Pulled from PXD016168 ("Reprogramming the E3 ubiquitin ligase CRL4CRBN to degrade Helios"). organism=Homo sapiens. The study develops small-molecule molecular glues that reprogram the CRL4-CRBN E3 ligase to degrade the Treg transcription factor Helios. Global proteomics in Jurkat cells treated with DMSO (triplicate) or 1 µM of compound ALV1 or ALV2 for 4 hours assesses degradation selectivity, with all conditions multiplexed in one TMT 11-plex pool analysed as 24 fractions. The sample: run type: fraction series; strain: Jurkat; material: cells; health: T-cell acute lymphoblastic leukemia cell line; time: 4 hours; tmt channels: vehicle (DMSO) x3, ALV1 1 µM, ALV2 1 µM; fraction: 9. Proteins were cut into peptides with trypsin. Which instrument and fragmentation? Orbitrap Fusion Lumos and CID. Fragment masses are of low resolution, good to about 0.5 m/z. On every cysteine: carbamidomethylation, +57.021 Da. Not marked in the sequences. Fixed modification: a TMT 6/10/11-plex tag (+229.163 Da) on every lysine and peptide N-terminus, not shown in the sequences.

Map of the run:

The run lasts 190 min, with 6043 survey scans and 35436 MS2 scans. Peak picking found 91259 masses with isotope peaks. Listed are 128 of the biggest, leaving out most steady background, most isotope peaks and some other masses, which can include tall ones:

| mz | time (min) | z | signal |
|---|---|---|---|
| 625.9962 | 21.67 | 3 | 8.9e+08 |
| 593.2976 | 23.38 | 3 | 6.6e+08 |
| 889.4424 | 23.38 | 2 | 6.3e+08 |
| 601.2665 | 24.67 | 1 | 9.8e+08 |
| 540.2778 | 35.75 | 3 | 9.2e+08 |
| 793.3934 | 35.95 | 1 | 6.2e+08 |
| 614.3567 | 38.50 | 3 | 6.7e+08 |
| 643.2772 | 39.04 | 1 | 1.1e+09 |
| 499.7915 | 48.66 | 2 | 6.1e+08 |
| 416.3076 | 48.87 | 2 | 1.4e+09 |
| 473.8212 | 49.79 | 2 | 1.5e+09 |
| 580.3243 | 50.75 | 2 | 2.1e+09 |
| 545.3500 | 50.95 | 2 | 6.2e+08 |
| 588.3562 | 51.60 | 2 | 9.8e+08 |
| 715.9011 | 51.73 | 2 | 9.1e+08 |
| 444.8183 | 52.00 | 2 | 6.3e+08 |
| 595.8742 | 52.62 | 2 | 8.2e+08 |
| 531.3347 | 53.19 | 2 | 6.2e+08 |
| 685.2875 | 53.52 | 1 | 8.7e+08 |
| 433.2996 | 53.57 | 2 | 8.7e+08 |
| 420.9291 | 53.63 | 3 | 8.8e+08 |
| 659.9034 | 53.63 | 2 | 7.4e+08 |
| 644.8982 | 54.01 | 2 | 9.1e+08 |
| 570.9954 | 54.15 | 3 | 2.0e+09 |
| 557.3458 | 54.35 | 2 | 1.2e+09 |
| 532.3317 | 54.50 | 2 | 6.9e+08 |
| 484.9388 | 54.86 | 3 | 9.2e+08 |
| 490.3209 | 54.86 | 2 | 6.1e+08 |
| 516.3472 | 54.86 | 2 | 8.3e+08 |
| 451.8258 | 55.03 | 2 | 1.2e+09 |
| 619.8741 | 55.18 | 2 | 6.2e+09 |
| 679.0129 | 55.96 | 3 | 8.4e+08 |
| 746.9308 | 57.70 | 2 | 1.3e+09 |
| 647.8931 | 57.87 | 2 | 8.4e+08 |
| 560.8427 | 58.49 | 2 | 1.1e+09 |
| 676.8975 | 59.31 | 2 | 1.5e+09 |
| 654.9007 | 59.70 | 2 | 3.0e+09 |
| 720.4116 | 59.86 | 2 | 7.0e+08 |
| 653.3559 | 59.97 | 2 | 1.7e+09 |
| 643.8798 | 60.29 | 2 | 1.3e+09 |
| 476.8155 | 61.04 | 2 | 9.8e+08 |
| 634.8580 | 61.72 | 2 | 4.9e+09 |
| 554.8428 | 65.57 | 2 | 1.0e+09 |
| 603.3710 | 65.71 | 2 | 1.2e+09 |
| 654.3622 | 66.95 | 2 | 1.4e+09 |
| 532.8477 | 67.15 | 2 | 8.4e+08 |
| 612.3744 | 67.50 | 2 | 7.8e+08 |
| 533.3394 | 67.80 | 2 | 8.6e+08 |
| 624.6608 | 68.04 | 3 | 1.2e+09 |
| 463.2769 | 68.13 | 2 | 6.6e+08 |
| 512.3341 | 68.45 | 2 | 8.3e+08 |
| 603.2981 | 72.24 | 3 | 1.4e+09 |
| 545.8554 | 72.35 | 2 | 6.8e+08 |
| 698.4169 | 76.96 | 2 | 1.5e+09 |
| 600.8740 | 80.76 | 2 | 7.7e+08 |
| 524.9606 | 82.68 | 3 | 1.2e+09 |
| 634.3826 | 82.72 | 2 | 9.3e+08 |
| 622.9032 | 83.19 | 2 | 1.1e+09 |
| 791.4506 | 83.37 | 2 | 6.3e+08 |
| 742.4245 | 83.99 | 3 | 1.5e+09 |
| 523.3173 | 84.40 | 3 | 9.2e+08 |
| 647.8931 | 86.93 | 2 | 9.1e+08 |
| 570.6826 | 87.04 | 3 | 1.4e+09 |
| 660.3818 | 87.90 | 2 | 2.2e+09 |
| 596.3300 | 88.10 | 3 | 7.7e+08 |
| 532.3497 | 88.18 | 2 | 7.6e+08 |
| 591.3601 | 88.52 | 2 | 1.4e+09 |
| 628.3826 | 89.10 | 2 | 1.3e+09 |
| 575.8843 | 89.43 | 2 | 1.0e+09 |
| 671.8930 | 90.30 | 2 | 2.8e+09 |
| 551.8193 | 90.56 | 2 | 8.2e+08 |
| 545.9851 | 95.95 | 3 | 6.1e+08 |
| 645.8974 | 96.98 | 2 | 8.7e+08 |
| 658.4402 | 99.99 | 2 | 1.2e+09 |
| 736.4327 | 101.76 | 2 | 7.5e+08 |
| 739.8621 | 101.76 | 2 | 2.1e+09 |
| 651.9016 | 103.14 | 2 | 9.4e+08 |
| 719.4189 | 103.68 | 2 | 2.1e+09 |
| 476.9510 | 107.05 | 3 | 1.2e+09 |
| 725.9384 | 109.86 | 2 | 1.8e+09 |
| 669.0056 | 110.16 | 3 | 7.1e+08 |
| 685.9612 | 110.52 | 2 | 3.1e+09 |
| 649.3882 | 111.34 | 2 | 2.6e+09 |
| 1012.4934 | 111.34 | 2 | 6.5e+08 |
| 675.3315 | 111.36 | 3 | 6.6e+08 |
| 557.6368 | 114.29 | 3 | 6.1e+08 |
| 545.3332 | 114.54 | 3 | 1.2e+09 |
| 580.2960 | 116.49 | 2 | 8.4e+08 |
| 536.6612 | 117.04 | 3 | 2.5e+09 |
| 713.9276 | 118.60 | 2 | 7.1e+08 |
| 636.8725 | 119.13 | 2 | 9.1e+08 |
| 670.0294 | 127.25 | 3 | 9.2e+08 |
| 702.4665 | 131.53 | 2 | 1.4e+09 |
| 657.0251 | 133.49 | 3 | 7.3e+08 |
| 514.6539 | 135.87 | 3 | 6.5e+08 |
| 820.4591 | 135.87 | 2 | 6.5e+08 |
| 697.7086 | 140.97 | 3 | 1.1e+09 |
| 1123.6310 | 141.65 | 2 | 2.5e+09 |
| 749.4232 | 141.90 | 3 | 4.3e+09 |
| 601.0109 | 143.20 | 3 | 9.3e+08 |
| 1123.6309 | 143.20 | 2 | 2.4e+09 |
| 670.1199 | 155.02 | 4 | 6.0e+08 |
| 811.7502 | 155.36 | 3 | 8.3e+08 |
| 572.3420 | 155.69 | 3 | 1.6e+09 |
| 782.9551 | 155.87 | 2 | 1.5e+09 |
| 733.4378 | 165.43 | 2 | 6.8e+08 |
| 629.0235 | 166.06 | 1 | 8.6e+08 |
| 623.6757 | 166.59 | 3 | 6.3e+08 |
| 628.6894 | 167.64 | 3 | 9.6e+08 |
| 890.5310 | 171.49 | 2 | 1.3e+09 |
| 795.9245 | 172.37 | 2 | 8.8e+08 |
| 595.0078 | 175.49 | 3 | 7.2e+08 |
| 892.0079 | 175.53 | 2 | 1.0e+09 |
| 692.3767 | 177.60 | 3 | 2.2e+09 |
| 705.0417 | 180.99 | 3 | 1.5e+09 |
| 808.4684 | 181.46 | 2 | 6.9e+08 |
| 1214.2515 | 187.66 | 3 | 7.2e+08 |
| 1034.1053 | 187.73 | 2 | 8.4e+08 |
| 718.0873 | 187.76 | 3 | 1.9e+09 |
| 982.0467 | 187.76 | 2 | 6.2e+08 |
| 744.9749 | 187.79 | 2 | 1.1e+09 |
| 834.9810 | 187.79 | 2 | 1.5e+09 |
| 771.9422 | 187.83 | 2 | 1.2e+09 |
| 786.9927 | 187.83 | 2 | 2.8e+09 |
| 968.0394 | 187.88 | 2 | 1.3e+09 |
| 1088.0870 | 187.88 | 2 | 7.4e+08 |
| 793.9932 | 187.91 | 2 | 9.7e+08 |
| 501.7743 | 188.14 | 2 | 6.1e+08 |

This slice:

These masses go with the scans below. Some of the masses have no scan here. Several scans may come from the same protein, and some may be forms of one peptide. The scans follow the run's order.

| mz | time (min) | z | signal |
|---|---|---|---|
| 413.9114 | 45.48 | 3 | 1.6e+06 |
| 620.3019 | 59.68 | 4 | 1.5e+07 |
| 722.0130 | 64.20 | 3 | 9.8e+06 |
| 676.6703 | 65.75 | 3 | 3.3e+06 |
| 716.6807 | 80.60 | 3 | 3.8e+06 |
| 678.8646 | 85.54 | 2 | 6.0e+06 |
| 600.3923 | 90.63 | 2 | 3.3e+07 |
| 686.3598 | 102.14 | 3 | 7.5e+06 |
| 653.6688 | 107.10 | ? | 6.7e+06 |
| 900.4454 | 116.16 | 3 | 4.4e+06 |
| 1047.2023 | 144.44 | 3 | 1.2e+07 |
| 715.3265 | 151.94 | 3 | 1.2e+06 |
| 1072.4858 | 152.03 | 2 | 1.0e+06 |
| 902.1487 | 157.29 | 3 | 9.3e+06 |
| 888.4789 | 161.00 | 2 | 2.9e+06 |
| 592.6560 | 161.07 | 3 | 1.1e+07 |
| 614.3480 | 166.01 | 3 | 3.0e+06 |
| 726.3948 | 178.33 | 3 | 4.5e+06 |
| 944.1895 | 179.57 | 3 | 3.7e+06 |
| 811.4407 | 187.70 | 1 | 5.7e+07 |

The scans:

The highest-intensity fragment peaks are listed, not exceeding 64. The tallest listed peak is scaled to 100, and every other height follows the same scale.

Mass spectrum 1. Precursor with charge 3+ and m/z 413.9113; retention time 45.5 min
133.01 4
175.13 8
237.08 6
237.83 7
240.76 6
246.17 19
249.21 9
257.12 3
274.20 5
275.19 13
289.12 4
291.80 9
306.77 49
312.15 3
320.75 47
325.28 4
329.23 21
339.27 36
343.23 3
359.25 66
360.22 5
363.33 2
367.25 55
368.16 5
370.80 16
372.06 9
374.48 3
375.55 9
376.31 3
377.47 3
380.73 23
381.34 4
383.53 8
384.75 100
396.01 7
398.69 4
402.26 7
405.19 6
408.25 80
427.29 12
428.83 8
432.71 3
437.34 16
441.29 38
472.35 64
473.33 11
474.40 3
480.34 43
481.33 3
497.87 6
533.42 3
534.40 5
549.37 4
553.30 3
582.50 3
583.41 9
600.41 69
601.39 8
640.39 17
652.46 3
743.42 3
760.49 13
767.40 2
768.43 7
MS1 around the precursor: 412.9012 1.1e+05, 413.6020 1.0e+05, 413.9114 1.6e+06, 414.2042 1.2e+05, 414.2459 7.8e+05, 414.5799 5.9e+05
Assigned peaks: 175.13 = y1, 246.17 = y2, 320.75 = b3^2, 339.27 = a1, 359.25 = y3, 360.22 = y3 13C, 367.25 = b1, 368.16 = b1 13C, 380.73 = y6^2, 384.75 = b4^2, 408.25 = parent-H2O^3, 437.34 = y7^2, 441.29 = b5^2, 472.35 = y4, 473.33 = y4 13C, 480.34 = b2, 481.33 = b2 13C, 497.87 = b6^2, 533.42 = b7^2, 583.41 = y5-NH3, 600.41 = y5, 601.39 = y5 13C, 640.39 = b3, 743.42 = y6-NH3, 760.49 = y6, 768.43 = b4
Plausible peptides:
1. HLCQLLAR, probability 0.99

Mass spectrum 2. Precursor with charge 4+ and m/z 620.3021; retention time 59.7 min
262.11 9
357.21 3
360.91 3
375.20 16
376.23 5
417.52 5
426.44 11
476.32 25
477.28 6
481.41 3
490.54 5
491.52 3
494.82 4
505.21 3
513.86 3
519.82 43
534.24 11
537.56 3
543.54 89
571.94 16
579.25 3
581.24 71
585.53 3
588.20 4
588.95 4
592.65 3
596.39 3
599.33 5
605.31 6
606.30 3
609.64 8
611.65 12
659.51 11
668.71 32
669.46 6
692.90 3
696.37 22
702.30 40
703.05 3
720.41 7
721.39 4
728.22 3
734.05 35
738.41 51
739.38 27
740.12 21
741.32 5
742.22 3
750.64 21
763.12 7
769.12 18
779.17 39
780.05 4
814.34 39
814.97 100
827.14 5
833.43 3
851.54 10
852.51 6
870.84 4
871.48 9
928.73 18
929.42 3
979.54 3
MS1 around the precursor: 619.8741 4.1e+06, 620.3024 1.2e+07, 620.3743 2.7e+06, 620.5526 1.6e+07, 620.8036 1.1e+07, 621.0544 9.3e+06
Assigned peaks: 262.11 = y2, 357.21 = y3-H2O, 375.20 = y3, 376.23 = y3 13C, 426.44 = y7^2, 476.32 = y4, 477.28 = y4 13C, 519.82 = b12^3, 534.24 = b3-H2O, 543.54 = b13^3, 571.94 = y10^2, 581.24 = b14^3, 668.71 = b10^2 or b16^3, 702.30 = b17^3, 720.41 = y6-H2O, 738.41 = y6, 739.38 = y6 13C, 740.12 = b18^3, 750.64 = b11^2, 769.12 = b19^3, 779.17 = b12^2, 814.34 = b13^2, 851.54 = y7, 852.51 = y7 13C, 928.73 = b15^2, 979.54 = y9
Plausible peptides:
1. ANHSSHQEDTYGALDFTLSR, probability 0.99

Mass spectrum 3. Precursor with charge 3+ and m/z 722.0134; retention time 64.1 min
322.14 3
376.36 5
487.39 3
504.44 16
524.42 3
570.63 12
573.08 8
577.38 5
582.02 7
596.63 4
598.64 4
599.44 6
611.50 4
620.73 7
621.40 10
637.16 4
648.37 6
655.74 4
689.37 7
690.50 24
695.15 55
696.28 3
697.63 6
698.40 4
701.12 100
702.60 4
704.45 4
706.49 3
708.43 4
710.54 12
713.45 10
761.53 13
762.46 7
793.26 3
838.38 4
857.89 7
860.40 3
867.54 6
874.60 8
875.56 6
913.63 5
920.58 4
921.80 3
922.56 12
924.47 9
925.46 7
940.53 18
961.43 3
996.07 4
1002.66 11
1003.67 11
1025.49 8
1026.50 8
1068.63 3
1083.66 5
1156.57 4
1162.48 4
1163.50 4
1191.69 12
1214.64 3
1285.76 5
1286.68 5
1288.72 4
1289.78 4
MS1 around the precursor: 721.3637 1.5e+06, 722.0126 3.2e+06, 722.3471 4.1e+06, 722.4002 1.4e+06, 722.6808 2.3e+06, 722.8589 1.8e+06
Assigned peaks: 504.44 = y8-H2O^2, 570.63 = b8^2, 573.08 = y14^3 or y9-H2O^2, 577.38 = b3, 582.02 = y9^2, 648.37 = b4, 702.60 = y11^2, 708.43 = y5, 761.53 = b5, 762.46 = b5 13C, 874.60 = b6, 924.47 = y7, 1002.66 = b7, 1025.49 = y8, 1162.48 = y9
Plausible peptides:
1. SMEALLQHTSEQEEM[Oxidation]R, probability 0.99

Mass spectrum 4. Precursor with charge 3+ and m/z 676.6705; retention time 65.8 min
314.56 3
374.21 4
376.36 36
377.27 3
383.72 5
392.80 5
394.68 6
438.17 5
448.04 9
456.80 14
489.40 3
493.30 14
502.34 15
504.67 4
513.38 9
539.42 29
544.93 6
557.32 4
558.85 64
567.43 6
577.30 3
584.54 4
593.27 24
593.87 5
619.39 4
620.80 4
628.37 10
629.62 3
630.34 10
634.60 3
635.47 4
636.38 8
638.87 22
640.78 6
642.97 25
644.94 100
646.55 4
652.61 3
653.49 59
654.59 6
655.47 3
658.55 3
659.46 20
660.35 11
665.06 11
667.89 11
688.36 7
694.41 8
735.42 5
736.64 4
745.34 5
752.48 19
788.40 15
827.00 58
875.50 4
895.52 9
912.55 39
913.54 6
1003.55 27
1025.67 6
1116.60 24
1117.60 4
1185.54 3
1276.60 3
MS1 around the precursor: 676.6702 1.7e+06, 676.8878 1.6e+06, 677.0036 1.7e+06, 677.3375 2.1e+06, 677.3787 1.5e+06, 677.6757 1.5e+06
Assigned peaks: 376.36 = y1, 377.27 = y1 13C, 438.17 = b6^2, 456.80 = y5^2, 493.30 = b7-H2O^2, 502.34 = b7^2, 513.38 = y6^2, 539.42 = y2, 557.32 = b3, 558.85 = b8^2, 577.30 = y7^2, 628.37 = b4, 635.47 = y3-H2O, 636.38 = y3-NH3, 638.87 = b9^2, 653.49 = y3, 654.59 = y3 13C, 688.36 = b10^2, 745.34 = b11^2, 752.48 = y4, 788.40 = b5, 827.00 = b12^2, 875.50 = b6, 895.52 = y5-NH3, 912.55 = y5, 913.54 = y5 13C, 1003.55 = b7, 1025.67 = y6, 1116.60 = b8, 1117.60 = b8 13C, 1276.60 = b9
Plausible peptides:
1. DPDACSQICVNYK, probability 0.99

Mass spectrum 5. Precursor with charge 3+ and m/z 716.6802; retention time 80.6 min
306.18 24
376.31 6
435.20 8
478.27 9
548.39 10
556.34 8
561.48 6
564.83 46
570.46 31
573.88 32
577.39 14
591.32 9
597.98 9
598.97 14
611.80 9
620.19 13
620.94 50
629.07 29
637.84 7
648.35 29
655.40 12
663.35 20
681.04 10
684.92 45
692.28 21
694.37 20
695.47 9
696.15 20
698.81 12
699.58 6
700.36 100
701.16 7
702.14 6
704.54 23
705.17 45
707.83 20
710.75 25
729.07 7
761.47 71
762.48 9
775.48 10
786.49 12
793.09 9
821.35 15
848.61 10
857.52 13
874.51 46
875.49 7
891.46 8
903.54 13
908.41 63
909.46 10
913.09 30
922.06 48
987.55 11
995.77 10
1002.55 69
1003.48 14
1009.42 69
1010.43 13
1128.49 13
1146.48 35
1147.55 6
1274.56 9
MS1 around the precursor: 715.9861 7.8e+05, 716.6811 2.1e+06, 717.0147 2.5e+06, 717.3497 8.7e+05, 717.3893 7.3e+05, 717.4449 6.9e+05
Against scan 3, this peptide measures about 16.00 Da lighter. Recurring here: that scan's b3, b4, b5, b6, b7 and b8^2. Shifted by that mass, divided by the ion's charge: scan 3's y5 to 692.28, y7 to 908.41, y8 to 1009.42, y9 to 1146.48, y9^2 to 573.88.
Assigned peaks: 306.18 = y2, 435.20 = y3, 561.48 = b8-H2O^2, 570.46 = b8^2, 573.88 = y9^2, 577.39 = b3, 620.94 = b9^2, 637.84 = y10^2, 648.35 = b4, 655.40 = b10-H2O^2, 692.28 = y5, 694.37 = y11^2, 710.75 = parent-H2O^3, 729.07 = b11^2, 761.47 = b5, 762.48 = b5 13C, 786.49 = y13^2, 793.09 = b12^2, 821.35 = y6, 848.61 = b13-H2O^2, 857.52 = b13^2, 874.51 = b6, 875.49 = b6 13C, 908.41 = y7, 909.46 = y7 13C, 913.09 = b14-H2O^2, 922.06 = b14^2, 987.55 = b15^2, 1002.55 = b7, 1003.48 = b7 13C, 1009.42 = y8, 1010.43 = y8 13C, 1128.49 = y9-H2O, 1146.48 = y9, 1147.55 = y9 13C, 1274.56 = y10
Plausible peptides:
1. SMEALLQHTSEQEEMR, probability 0.99

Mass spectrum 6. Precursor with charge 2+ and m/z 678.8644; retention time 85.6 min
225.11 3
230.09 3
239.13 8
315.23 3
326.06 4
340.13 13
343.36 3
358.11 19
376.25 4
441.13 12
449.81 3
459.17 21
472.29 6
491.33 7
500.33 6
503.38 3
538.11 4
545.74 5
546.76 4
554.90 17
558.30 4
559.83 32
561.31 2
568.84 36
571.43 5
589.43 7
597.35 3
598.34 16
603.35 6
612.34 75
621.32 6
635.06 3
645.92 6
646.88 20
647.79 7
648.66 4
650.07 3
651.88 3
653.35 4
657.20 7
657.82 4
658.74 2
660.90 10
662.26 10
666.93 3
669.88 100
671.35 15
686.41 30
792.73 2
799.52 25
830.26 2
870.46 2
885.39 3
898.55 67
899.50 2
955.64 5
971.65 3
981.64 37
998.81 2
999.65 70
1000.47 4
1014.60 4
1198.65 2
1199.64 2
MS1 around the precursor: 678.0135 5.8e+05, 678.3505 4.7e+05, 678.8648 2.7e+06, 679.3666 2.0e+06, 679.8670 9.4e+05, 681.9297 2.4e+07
Assigned peaks: 315.23 = a1, 340.13 = y3-H2O, 343.36 = b1, 358.11 = y3, 441.13 = y4-H2O, 459.17 = y4, 472.29 = b2, 558.30 = y5, 568.84 = b8^2, 571.43 = b3, 612.34 = b9^2, 653.35 = y6-H2O, 669.88 = parent-H2O^2, 671.35 = y6, 686.41 = b4, 799.52 = b5, 885.39 = y8, 898.55 = b6, 899.50 = b6 13C, 971.65 = a7, 981.64 = b7-H2O, 999.65 = b7, 1000.47 = b7 13C, 1014.60 = y9
Plausible peptides:
1. IEVDLVTHSD, probability 0.99

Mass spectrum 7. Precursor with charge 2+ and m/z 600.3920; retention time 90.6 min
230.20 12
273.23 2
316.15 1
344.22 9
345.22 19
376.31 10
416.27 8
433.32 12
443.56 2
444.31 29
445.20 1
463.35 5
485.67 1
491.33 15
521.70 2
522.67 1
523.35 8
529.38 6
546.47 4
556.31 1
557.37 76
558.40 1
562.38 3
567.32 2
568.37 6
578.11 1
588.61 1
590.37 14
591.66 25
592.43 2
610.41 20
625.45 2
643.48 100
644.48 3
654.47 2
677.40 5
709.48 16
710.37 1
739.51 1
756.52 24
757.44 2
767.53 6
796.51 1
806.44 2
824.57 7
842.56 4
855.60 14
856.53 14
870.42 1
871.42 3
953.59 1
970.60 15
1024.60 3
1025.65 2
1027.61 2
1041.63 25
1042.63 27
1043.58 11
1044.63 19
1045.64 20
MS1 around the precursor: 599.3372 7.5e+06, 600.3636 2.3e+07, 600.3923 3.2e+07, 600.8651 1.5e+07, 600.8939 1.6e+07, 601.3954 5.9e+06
Assigned peaks: 345.22 = b1, 376.31 = y1, 416.27 = a2 or y2-NH3, 433.32 = y2, 444.31 = b2, 445.20 = b2 13C, 546.47 = y3, 557.37 = b3, 558.40 = b3 13C, 591.66 = parent-H2O^2, 643.48 = y4, 644.48 = y4 13C, 654.47 = b4, 756.52 = y5, 757.44 = y5 13C, 767.53 = b5, 806.44 = b6-H2O, 824.57 = b6, 855.60 = y6
Plausible peptides:
1. DVLPLGK, probability 0.99

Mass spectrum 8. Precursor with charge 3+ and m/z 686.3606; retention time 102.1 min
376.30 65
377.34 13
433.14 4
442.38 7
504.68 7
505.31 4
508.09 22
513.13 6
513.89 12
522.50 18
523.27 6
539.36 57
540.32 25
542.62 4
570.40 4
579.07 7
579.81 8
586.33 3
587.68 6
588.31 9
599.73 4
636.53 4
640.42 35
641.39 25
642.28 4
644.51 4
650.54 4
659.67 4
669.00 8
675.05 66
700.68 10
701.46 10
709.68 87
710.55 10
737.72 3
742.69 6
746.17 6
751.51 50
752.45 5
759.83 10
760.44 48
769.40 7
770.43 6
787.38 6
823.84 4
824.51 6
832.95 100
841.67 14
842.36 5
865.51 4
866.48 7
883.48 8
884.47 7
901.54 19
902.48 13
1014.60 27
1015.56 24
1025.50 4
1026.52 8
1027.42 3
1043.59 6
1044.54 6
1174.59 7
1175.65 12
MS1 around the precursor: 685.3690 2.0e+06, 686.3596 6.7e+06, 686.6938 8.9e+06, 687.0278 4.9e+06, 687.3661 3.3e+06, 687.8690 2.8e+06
Assigned peaks: 376.30 = y1, 377.34 = y1 13C, 508.09 = b7^2, 522.50 = y6^2, 539.36 = y2, 540.32 = y2 13C, 640.42 = y3, 709.68 = b10^2, 759.83 = b11^2, 787.38 = b5, 841.67 = b12^2, 865.51 = y5-H2O, 866.48 = y5-NH3, 901.54 = b6, 902.48 = b6 13C, 1014.60 = b7, 1025.50 = y6-H2O, 1026.52 = y6-NH3, 1027.42 = y6-NH3 13C, 1043.59 = y6, 1174.59 = b8
Plausible peptides:
1. LLEDSNICNETYK, probability 0.99

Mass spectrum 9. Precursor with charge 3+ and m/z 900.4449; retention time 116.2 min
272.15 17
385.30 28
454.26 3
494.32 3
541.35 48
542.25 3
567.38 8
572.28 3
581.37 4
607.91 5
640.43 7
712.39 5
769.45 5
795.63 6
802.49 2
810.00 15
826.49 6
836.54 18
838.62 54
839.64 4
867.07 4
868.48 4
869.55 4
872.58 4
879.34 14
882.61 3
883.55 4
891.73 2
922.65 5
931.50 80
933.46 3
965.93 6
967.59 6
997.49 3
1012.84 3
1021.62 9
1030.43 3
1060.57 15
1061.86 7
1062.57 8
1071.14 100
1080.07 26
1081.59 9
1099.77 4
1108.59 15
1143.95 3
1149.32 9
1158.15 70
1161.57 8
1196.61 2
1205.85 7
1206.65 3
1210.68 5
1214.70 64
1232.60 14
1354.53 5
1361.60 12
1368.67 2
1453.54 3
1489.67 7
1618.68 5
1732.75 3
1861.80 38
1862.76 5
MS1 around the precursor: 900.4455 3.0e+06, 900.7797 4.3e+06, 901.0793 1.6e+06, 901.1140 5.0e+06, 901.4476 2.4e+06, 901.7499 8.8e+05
Assigned peaks: 272.15 = y2, 385.30 = y3, 494.32 = b2, 541.35 = y5, 542.25 = y5 13C, 581.37 = b3, 640.43 = y6, 712.39 = b4, 769.45 = b5, 810.00 = b13^2, 826.49 = b6, 838.62 = y8, 839.64 = y8 13C, 867.07 = b14^2, 879.34 = b7-H2O, 922.65 = b15-H2O^2, 931.50 = b15^2, 965.93 = y18^2, 967.59 = y9, 1021.62 = b17-H2O^2, 1030.43 = b17^2, 1071.14 = b18-H2O^2, 1080.07 = b18^2, 1081.59 = y10, 1108.59 = b19^2, 1149.32 = b20-H2O^2, 1158.15 = b20^2, 1161.57 = b9, 1210.68 = y11, 1214.70 = b21^2, 1232.60 = b10, 1361.60 = b11, 1489.67 = b12, 1618.68 = b13, 1732.75 = b14, 1861.80 = b15, 1862.76 = b15 13C
Plausible peptides:
1. TYSMGGAYTAEQENEPTVGVIPR, probability 0.99

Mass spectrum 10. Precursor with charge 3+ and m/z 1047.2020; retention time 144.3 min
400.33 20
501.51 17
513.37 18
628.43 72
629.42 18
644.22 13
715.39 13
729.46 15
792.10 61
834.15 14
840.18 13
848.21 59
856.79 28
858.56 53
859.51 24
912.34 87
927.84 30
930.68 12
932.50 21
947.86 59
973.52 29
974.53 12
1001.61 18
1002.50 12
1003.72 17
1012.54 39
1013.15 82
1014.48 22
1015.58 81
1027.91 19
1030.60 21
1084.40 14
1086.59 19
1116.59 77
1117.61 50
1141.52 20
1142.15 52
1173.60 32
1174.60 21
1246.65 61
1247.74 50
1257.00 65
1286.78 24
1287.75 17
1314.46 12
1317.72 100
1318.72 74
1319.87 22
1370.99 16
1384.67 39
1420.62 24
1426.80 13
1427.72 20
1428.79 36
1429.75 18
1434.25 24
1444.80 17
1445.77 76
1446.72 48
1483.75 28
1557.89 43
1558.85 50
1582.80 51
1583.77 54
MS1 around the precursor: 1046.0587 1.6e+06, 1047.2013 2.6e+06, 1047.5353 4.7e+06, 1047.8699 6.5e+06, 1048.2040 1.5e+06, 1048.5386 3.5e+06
Assigned peaks: 400.33 = b2, 501.51 = b8^2, 513.37 = b3, 628.43 = b4, 629.42 = b4 13C, 715.39 = b5, 729.46 = y6, 792.10 = y13^2, 848.21 = b15^2, 858.56 = y7, 859.51 = y7 13C, 912.34 = b16^2, 927.84 = y16^2, 930.68 = b7, 973.52 = y8, 974.53 = y8 13C, 1001.61 = b8, 1002.50 = b8 13C, 1003.72 = y18-H2O^2, 1012.54 = y18^2, 1027.91 = b18^2, 1084.40 = b19^2, 1086.59 = y9, 1116.59 = b9, 1117.61 = b9 13C, 1141.52 = b20^2, 1173.60 = b10, 1174.60 = b10 13C, 1246.65 = y10, 1247.74 = y10 13C, 1257.00 = y23^2, 1286.78 = b11, 1287.75 = b11 13C, 1314.46 = y24^2, 1317.72 = y11, 1318.72 = y11 13C, 1370.99 = y25^2, 1384.67 = b24^2, 1420.62 = y26^2, 1426.80 = b13-H2O, 1427.72 = y12-H2O or b13-NH3, 1444.80 = b13, 1445.77 = y12, 1446.72 = y12 13C, 1557.89 = b14, 1558.85 = b14 13C, 1582.80 = y13, 1583.77 = y13 13C
Plausible peptides:
1. AVLDSTNADGISALHQACIDENLEVVR, probability 0.99

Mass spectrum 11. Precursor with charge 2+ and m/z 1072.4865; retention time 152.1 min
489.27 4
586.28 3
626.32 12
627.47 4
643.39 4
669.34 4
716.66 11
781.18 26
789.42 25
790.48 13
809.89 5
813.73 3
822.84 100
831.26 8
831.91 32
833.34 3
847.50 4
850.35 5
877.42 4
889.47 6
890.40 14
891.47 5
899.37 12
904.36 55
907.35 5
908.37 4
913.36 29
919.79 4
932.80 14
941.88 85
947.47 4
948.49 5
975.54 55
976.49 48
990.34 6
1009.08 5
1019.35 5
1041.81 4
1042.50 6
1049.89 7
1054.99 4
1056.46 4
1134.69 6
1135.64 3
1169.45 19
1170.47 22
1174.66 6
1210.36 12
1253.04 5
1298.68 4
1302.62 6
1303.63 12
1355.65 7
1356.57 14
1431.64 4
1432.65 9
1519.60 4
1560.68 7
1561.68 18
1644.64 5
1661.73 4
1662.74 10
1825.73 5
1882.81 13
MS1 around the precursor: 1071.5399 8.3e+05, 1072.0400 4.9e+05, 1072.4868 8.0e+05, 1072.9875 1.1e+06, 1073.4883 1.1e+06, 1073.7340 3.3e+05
Assigned peaks: 489.27 = b2, 626.32 = b3, 627.47 = b3 13C, 716.66 = b9^2, 781.18 = b10^2, 789.42 = b4, 790.48 = b4 13C, 831.26 = b11^2, 913.36 = b12^2, 941.88 = b13^2, 947.47 = a5, 975.54 = b5, 1169.45 = y10, 1302.62 = b8, 1355.65 = y11, 1431.64 = b9, 1560.68 = b10, 1661.73 = b11
Plausible peptides:
1. CVHYWPTEEETYGPF, probability 0.99

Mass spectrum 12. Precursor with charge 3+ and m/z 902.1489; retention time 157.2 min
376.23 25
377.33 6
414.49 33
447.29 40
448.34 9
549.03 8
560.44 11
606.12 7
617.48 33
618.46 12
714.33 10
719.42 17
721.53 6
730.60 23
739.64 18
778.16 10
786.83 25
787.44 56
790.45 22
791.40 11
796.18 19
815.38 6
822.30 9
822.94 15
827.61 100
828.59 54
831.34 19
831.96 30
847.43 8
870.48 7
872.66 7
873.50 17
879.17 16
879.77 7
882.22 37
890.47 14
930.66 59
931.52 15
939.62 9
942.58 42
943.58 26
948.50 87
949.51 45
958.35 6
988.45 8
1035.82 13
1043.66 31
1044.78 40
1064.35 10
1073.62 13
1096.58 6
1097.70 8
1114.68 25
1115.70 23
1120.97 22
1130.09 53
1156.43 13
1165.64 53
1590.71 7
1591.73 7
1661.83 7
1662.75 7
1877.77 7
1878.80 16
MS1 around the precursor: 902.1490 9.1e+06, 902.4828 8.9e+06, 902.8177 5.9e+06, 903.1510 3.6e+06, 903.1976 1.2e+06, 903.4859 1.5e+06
Assigned peaks: 376.23 = y1, 377.33 = y1 13C, 414.49 = y6^2, 447.29 = y2, 448.34 = y2 13C, 560.44 = y3, 617.48 = y4, 618.46 = y4 13C, 719.42 = b5, 730.60 = y5, 739.64 = b13^2, 778.16 = y13-H2O^2, 786.83 = y13^2 or b14-H2O^2, 790.45 = b6, 791.40 = b6 13C, 796.18 = b14^2, 827.61 = y6, 828.59 = y6 13C, 831.34 = b15^2, 847.43 = b7, 879.17 = y15^2, 882.22 = b16^2, 930.66 = b17-H2O^2, 939.62 = b17^2, 942.58 = y7, 943.58 = y7 13C, 948.50 = b8, 949.51 = b8 13C, 958.35 = y17^2, 988.45 = b18^2, 1035.82 = b19-H2O^2, 1043.66 = y8, 1044.78 = b19^2, 1096.58 = y9-H2O, 1097.70 = y9-NH3, 1114.68 = y9, 1590.71 = b14, 1591.73 = b14 13C, 1661.83 = b15, 1662.75 = b15 13C, 1877.77 = b17
Plausible peptides:
1. DSSSLAGTPSDETLATDPLGLAK, probability 0.99

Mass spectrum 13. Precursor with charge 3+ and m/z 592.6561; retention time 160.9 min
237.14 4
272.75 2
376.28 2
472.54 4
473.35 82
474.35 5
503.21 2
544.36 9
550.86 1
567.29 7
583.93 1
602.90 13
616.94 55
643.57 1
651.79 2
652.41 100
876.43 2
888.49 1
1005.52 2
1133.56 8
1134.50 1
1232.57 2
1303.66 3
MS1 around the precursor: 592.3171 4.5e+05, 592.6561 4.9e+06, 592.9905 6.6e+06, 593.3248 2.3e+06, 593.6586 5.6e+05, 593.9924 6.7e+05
Assigned peaks: 376.28 = y1, 473.35 = y2 or b3, 567.29 = y7^2, 652.41 = y9^2 or b10^2, 1005.52 = y6, 1133.56 = y7, 1134.50 = y7 13C
Plausible peptides:
1. SVGGLQWCGEPK, probability 0.85

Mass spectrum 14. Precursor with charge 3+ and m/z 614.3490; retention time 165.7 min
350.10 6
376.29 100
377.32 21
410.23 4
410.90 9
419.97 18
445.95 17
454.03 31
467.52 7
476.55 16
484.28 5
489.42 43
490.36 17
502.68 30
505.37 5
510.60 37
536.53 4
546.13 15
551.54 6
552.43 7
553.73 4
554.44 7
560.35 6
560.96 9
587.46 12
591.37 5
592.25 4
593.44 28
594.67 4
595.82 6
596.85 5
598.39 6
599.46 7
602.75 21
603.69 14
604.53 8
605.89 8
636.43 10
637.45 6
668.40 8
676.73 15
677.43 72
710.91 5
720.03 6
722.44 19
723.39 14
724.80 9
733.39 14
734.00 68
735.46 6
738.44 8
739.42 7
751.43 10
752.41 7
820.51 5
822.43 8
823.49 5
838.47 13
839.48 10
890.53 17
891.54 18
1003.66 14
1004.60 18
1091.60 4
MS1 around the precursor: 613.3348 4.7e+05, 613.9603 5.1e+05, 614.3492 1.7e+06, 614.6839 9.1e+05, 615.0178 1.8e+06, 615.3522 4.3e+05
Assigned peaks: 376.29 = y1, 377.32 = y1 13C, 419.97 = y5^2, 445.95 = b6^2, 476.55 = y6^2, 489.42 = y2, 490.36 = y2 13C, 546.13 = b8^2, 560.35 = y8^2, 591.37 = b3, 636.43 = y3, 676.73 = b10^2, 722.44 = b4, 733.39 = b11^2 or y4-H2O, 751.43 = y4, 820.51 = y5-H2O, 838.47 = y5, 890.53 = b6, 1003.66 = b7, 1004.60 = y7-H2O
Plausible peptides:
1. VVYMPALSDM[Oxidation]LK, probability 0.99

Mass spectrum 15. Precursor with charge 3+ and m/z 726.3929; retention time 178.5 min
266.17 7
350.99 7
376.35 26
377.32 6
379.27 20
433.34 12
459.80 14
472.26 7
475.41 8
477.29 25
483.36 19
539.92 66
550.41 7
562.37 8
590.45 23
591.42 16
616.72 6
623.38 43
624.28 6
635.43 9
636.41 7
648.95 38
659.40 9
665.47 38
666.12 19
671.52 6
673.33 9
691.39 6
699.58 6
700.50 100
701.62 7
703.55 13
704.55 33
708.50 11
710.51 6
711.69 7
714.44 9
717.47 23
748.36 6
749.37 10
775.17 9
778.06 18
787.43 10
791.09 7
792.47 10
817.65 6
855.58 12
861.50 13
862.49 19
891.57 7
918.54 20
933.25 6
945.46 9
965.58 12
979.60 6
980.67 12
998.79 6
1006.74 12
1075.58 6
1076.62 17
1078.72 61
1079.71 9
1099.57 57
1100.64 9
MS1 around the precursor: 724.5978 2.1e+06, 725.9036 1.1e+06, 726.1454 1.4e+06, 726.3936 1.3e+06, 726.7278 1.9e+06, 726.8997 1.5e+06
Assigned peaks: 539.92 = b9^2, 623.38 = y5, 624.28 = y5 13C, 665.47 = b12^2, 700.50 = b5, 701.62 = b5 13C, 778.06 = b15^2, 817.65 = b16-H2O^2, 933.25 = b18^2, 945.46 = y9, 965.58 = b8, 998.79 = b19^2, 1078.72 = b9, 1079.71 = b9 13C, 1099.57 = y11, 1100.64 = y11 13C
Plausible peptides:
1. TVQAAPPALPGPPGAPVNMY, probability 0.90

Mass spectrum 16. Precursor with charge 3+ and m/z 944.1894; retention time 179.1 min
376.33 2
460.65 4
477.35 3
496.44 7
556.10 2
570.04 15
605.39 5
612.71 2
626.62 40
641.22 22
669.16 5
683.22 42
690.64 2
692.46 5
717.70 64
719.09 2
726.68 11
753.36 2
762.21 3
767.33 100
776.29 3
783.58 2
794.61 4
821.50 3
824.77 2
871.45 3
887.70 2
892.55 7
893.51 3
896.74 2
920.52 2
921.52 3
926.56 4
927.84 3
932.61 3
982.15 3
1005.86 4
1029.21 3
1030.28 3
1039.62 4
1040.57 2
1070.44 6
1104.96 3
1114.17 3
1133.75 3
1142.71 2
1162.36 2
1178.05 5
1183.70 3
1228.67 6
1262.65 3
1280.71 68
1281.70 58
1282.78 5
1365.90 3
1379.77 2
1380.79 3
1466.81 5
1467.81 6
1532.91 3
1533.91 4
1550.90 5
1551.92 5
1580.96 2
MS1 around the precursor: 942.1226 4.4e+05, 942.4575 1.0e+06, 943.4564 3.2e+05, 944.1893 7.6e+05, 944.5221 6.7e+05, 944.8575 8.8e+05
Assigned peaks: 376.33 = y1, 477.35 = y2, 496.44 = b7^2, 570.04 = b8^2, 605.39 = y4, 626.62 = b9^2, 641.22 = y11^2, 683.22 = b10^2, 690.64 = y12^2, 692.46 = y5, 717.70 = b11-H2O^2, 726.68 = b11^2, 767.33 = b12-H2O^2 or b12-NH3^2, 783.58 = b5, 821.50 = y6, 892.55 = y7, 893.51 = y7 13C, 896.74 = b15^2, 1039.62 = y8, 1040.57 = y8 13C, 1183.70 = y10, 1262.65 = y11-H2O, 1280.71 = y11, 1281.70 = y11 13C, 1379.77 = y12, 1466.81 = y13, 1532.91 = b12-H2O, 1533.91 = b12-NH3, 1550.90 = b12, 1551.92 = b12 13C
Plausible peptides:
1. TPQNLHAFLISVPGSFAESGATK, probability 0.99

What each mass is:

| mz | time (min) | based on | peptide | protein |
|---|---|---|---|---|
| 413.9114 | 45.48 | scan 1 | HLCQLLAR | FBXL18 |
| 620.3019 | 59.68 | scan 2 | ANHSSHQEDTYGALDFTLSR | SEC16A |
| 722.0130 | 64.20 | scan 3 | SMEALLQHTSEQEEM[Oxidation]R | SEC16A |
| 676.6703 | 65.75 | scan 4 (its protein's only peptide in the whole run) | DPDACSQICVNYK | LRP8 (rests on one peptide) |
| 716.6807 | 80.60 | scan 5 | SMEALLQHTSEQEEMR | SEC16A |
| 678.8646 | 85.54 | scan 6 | IEVDLVTHSD | NFKB2 |
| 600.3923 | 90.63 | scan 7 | DVLPLGK | MCMBP |
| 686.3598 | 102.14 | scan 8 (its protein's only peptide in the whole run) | LLEDSNICNETYK | ARPP21 (rests on one peptide) |
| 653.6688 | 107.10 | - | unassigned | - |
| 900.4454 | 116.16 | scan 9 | TYSMGGAYTAEQENEPTVGVIPR | KIF4A |
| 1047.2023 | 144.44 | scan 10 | AVLDSTNADGISALHQACIDENLEVVR | PPP1R12C |
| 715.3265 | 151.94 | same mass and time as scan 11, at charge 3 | CVHYWPTEEETYGPF | PTPN7 |
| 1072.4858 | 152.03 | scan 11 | CVHYWPTEEETYGPF | PTPN7 |
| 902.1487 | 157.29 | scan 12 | DSSSLAGTPSDETLATDPLGLAK | PPFIA3 |
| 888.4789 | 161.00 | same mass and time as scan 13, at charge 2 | SVGGLQWCGEPK | MCMBP |
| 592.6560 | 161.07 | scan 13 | SVGGLQWCGEPK | MCMBP |
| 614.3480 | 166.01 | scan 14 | VVYMPALSDM[Oxidation]LK | FBXL18 |
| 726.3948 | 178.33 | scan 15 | TVQAAPPALPGPPGAPVNMY | SEC16A |
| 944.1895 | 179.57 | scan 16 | TPQNLHAFLISVPGSFAESGATK | FBXL18 |
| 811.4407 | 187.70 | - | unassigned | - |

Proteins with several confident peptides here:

- Scans 1, 14 and 16: 3 peptides of F-box/LRR-repeat protein 18 (FBXL18, Q96ME1). These scans cover residues 258-280, 404-411 and 574-585 of its 718 residues.
- Scans 2, 3, 5 and 15: 3 peptides of Protein transport protein Sec16A (SEC16A, O15027). These scans cover residues 981-1000, 1480-1495 and 2163-2182 of its 2357 residues.
- Scans 7 and 13: 2 peptides of Mini-chromosome maintenance complex-binding protein (MCMBP, Q9BTE3). These scans cover residues 193-204 and 382-388 of its 642 residues.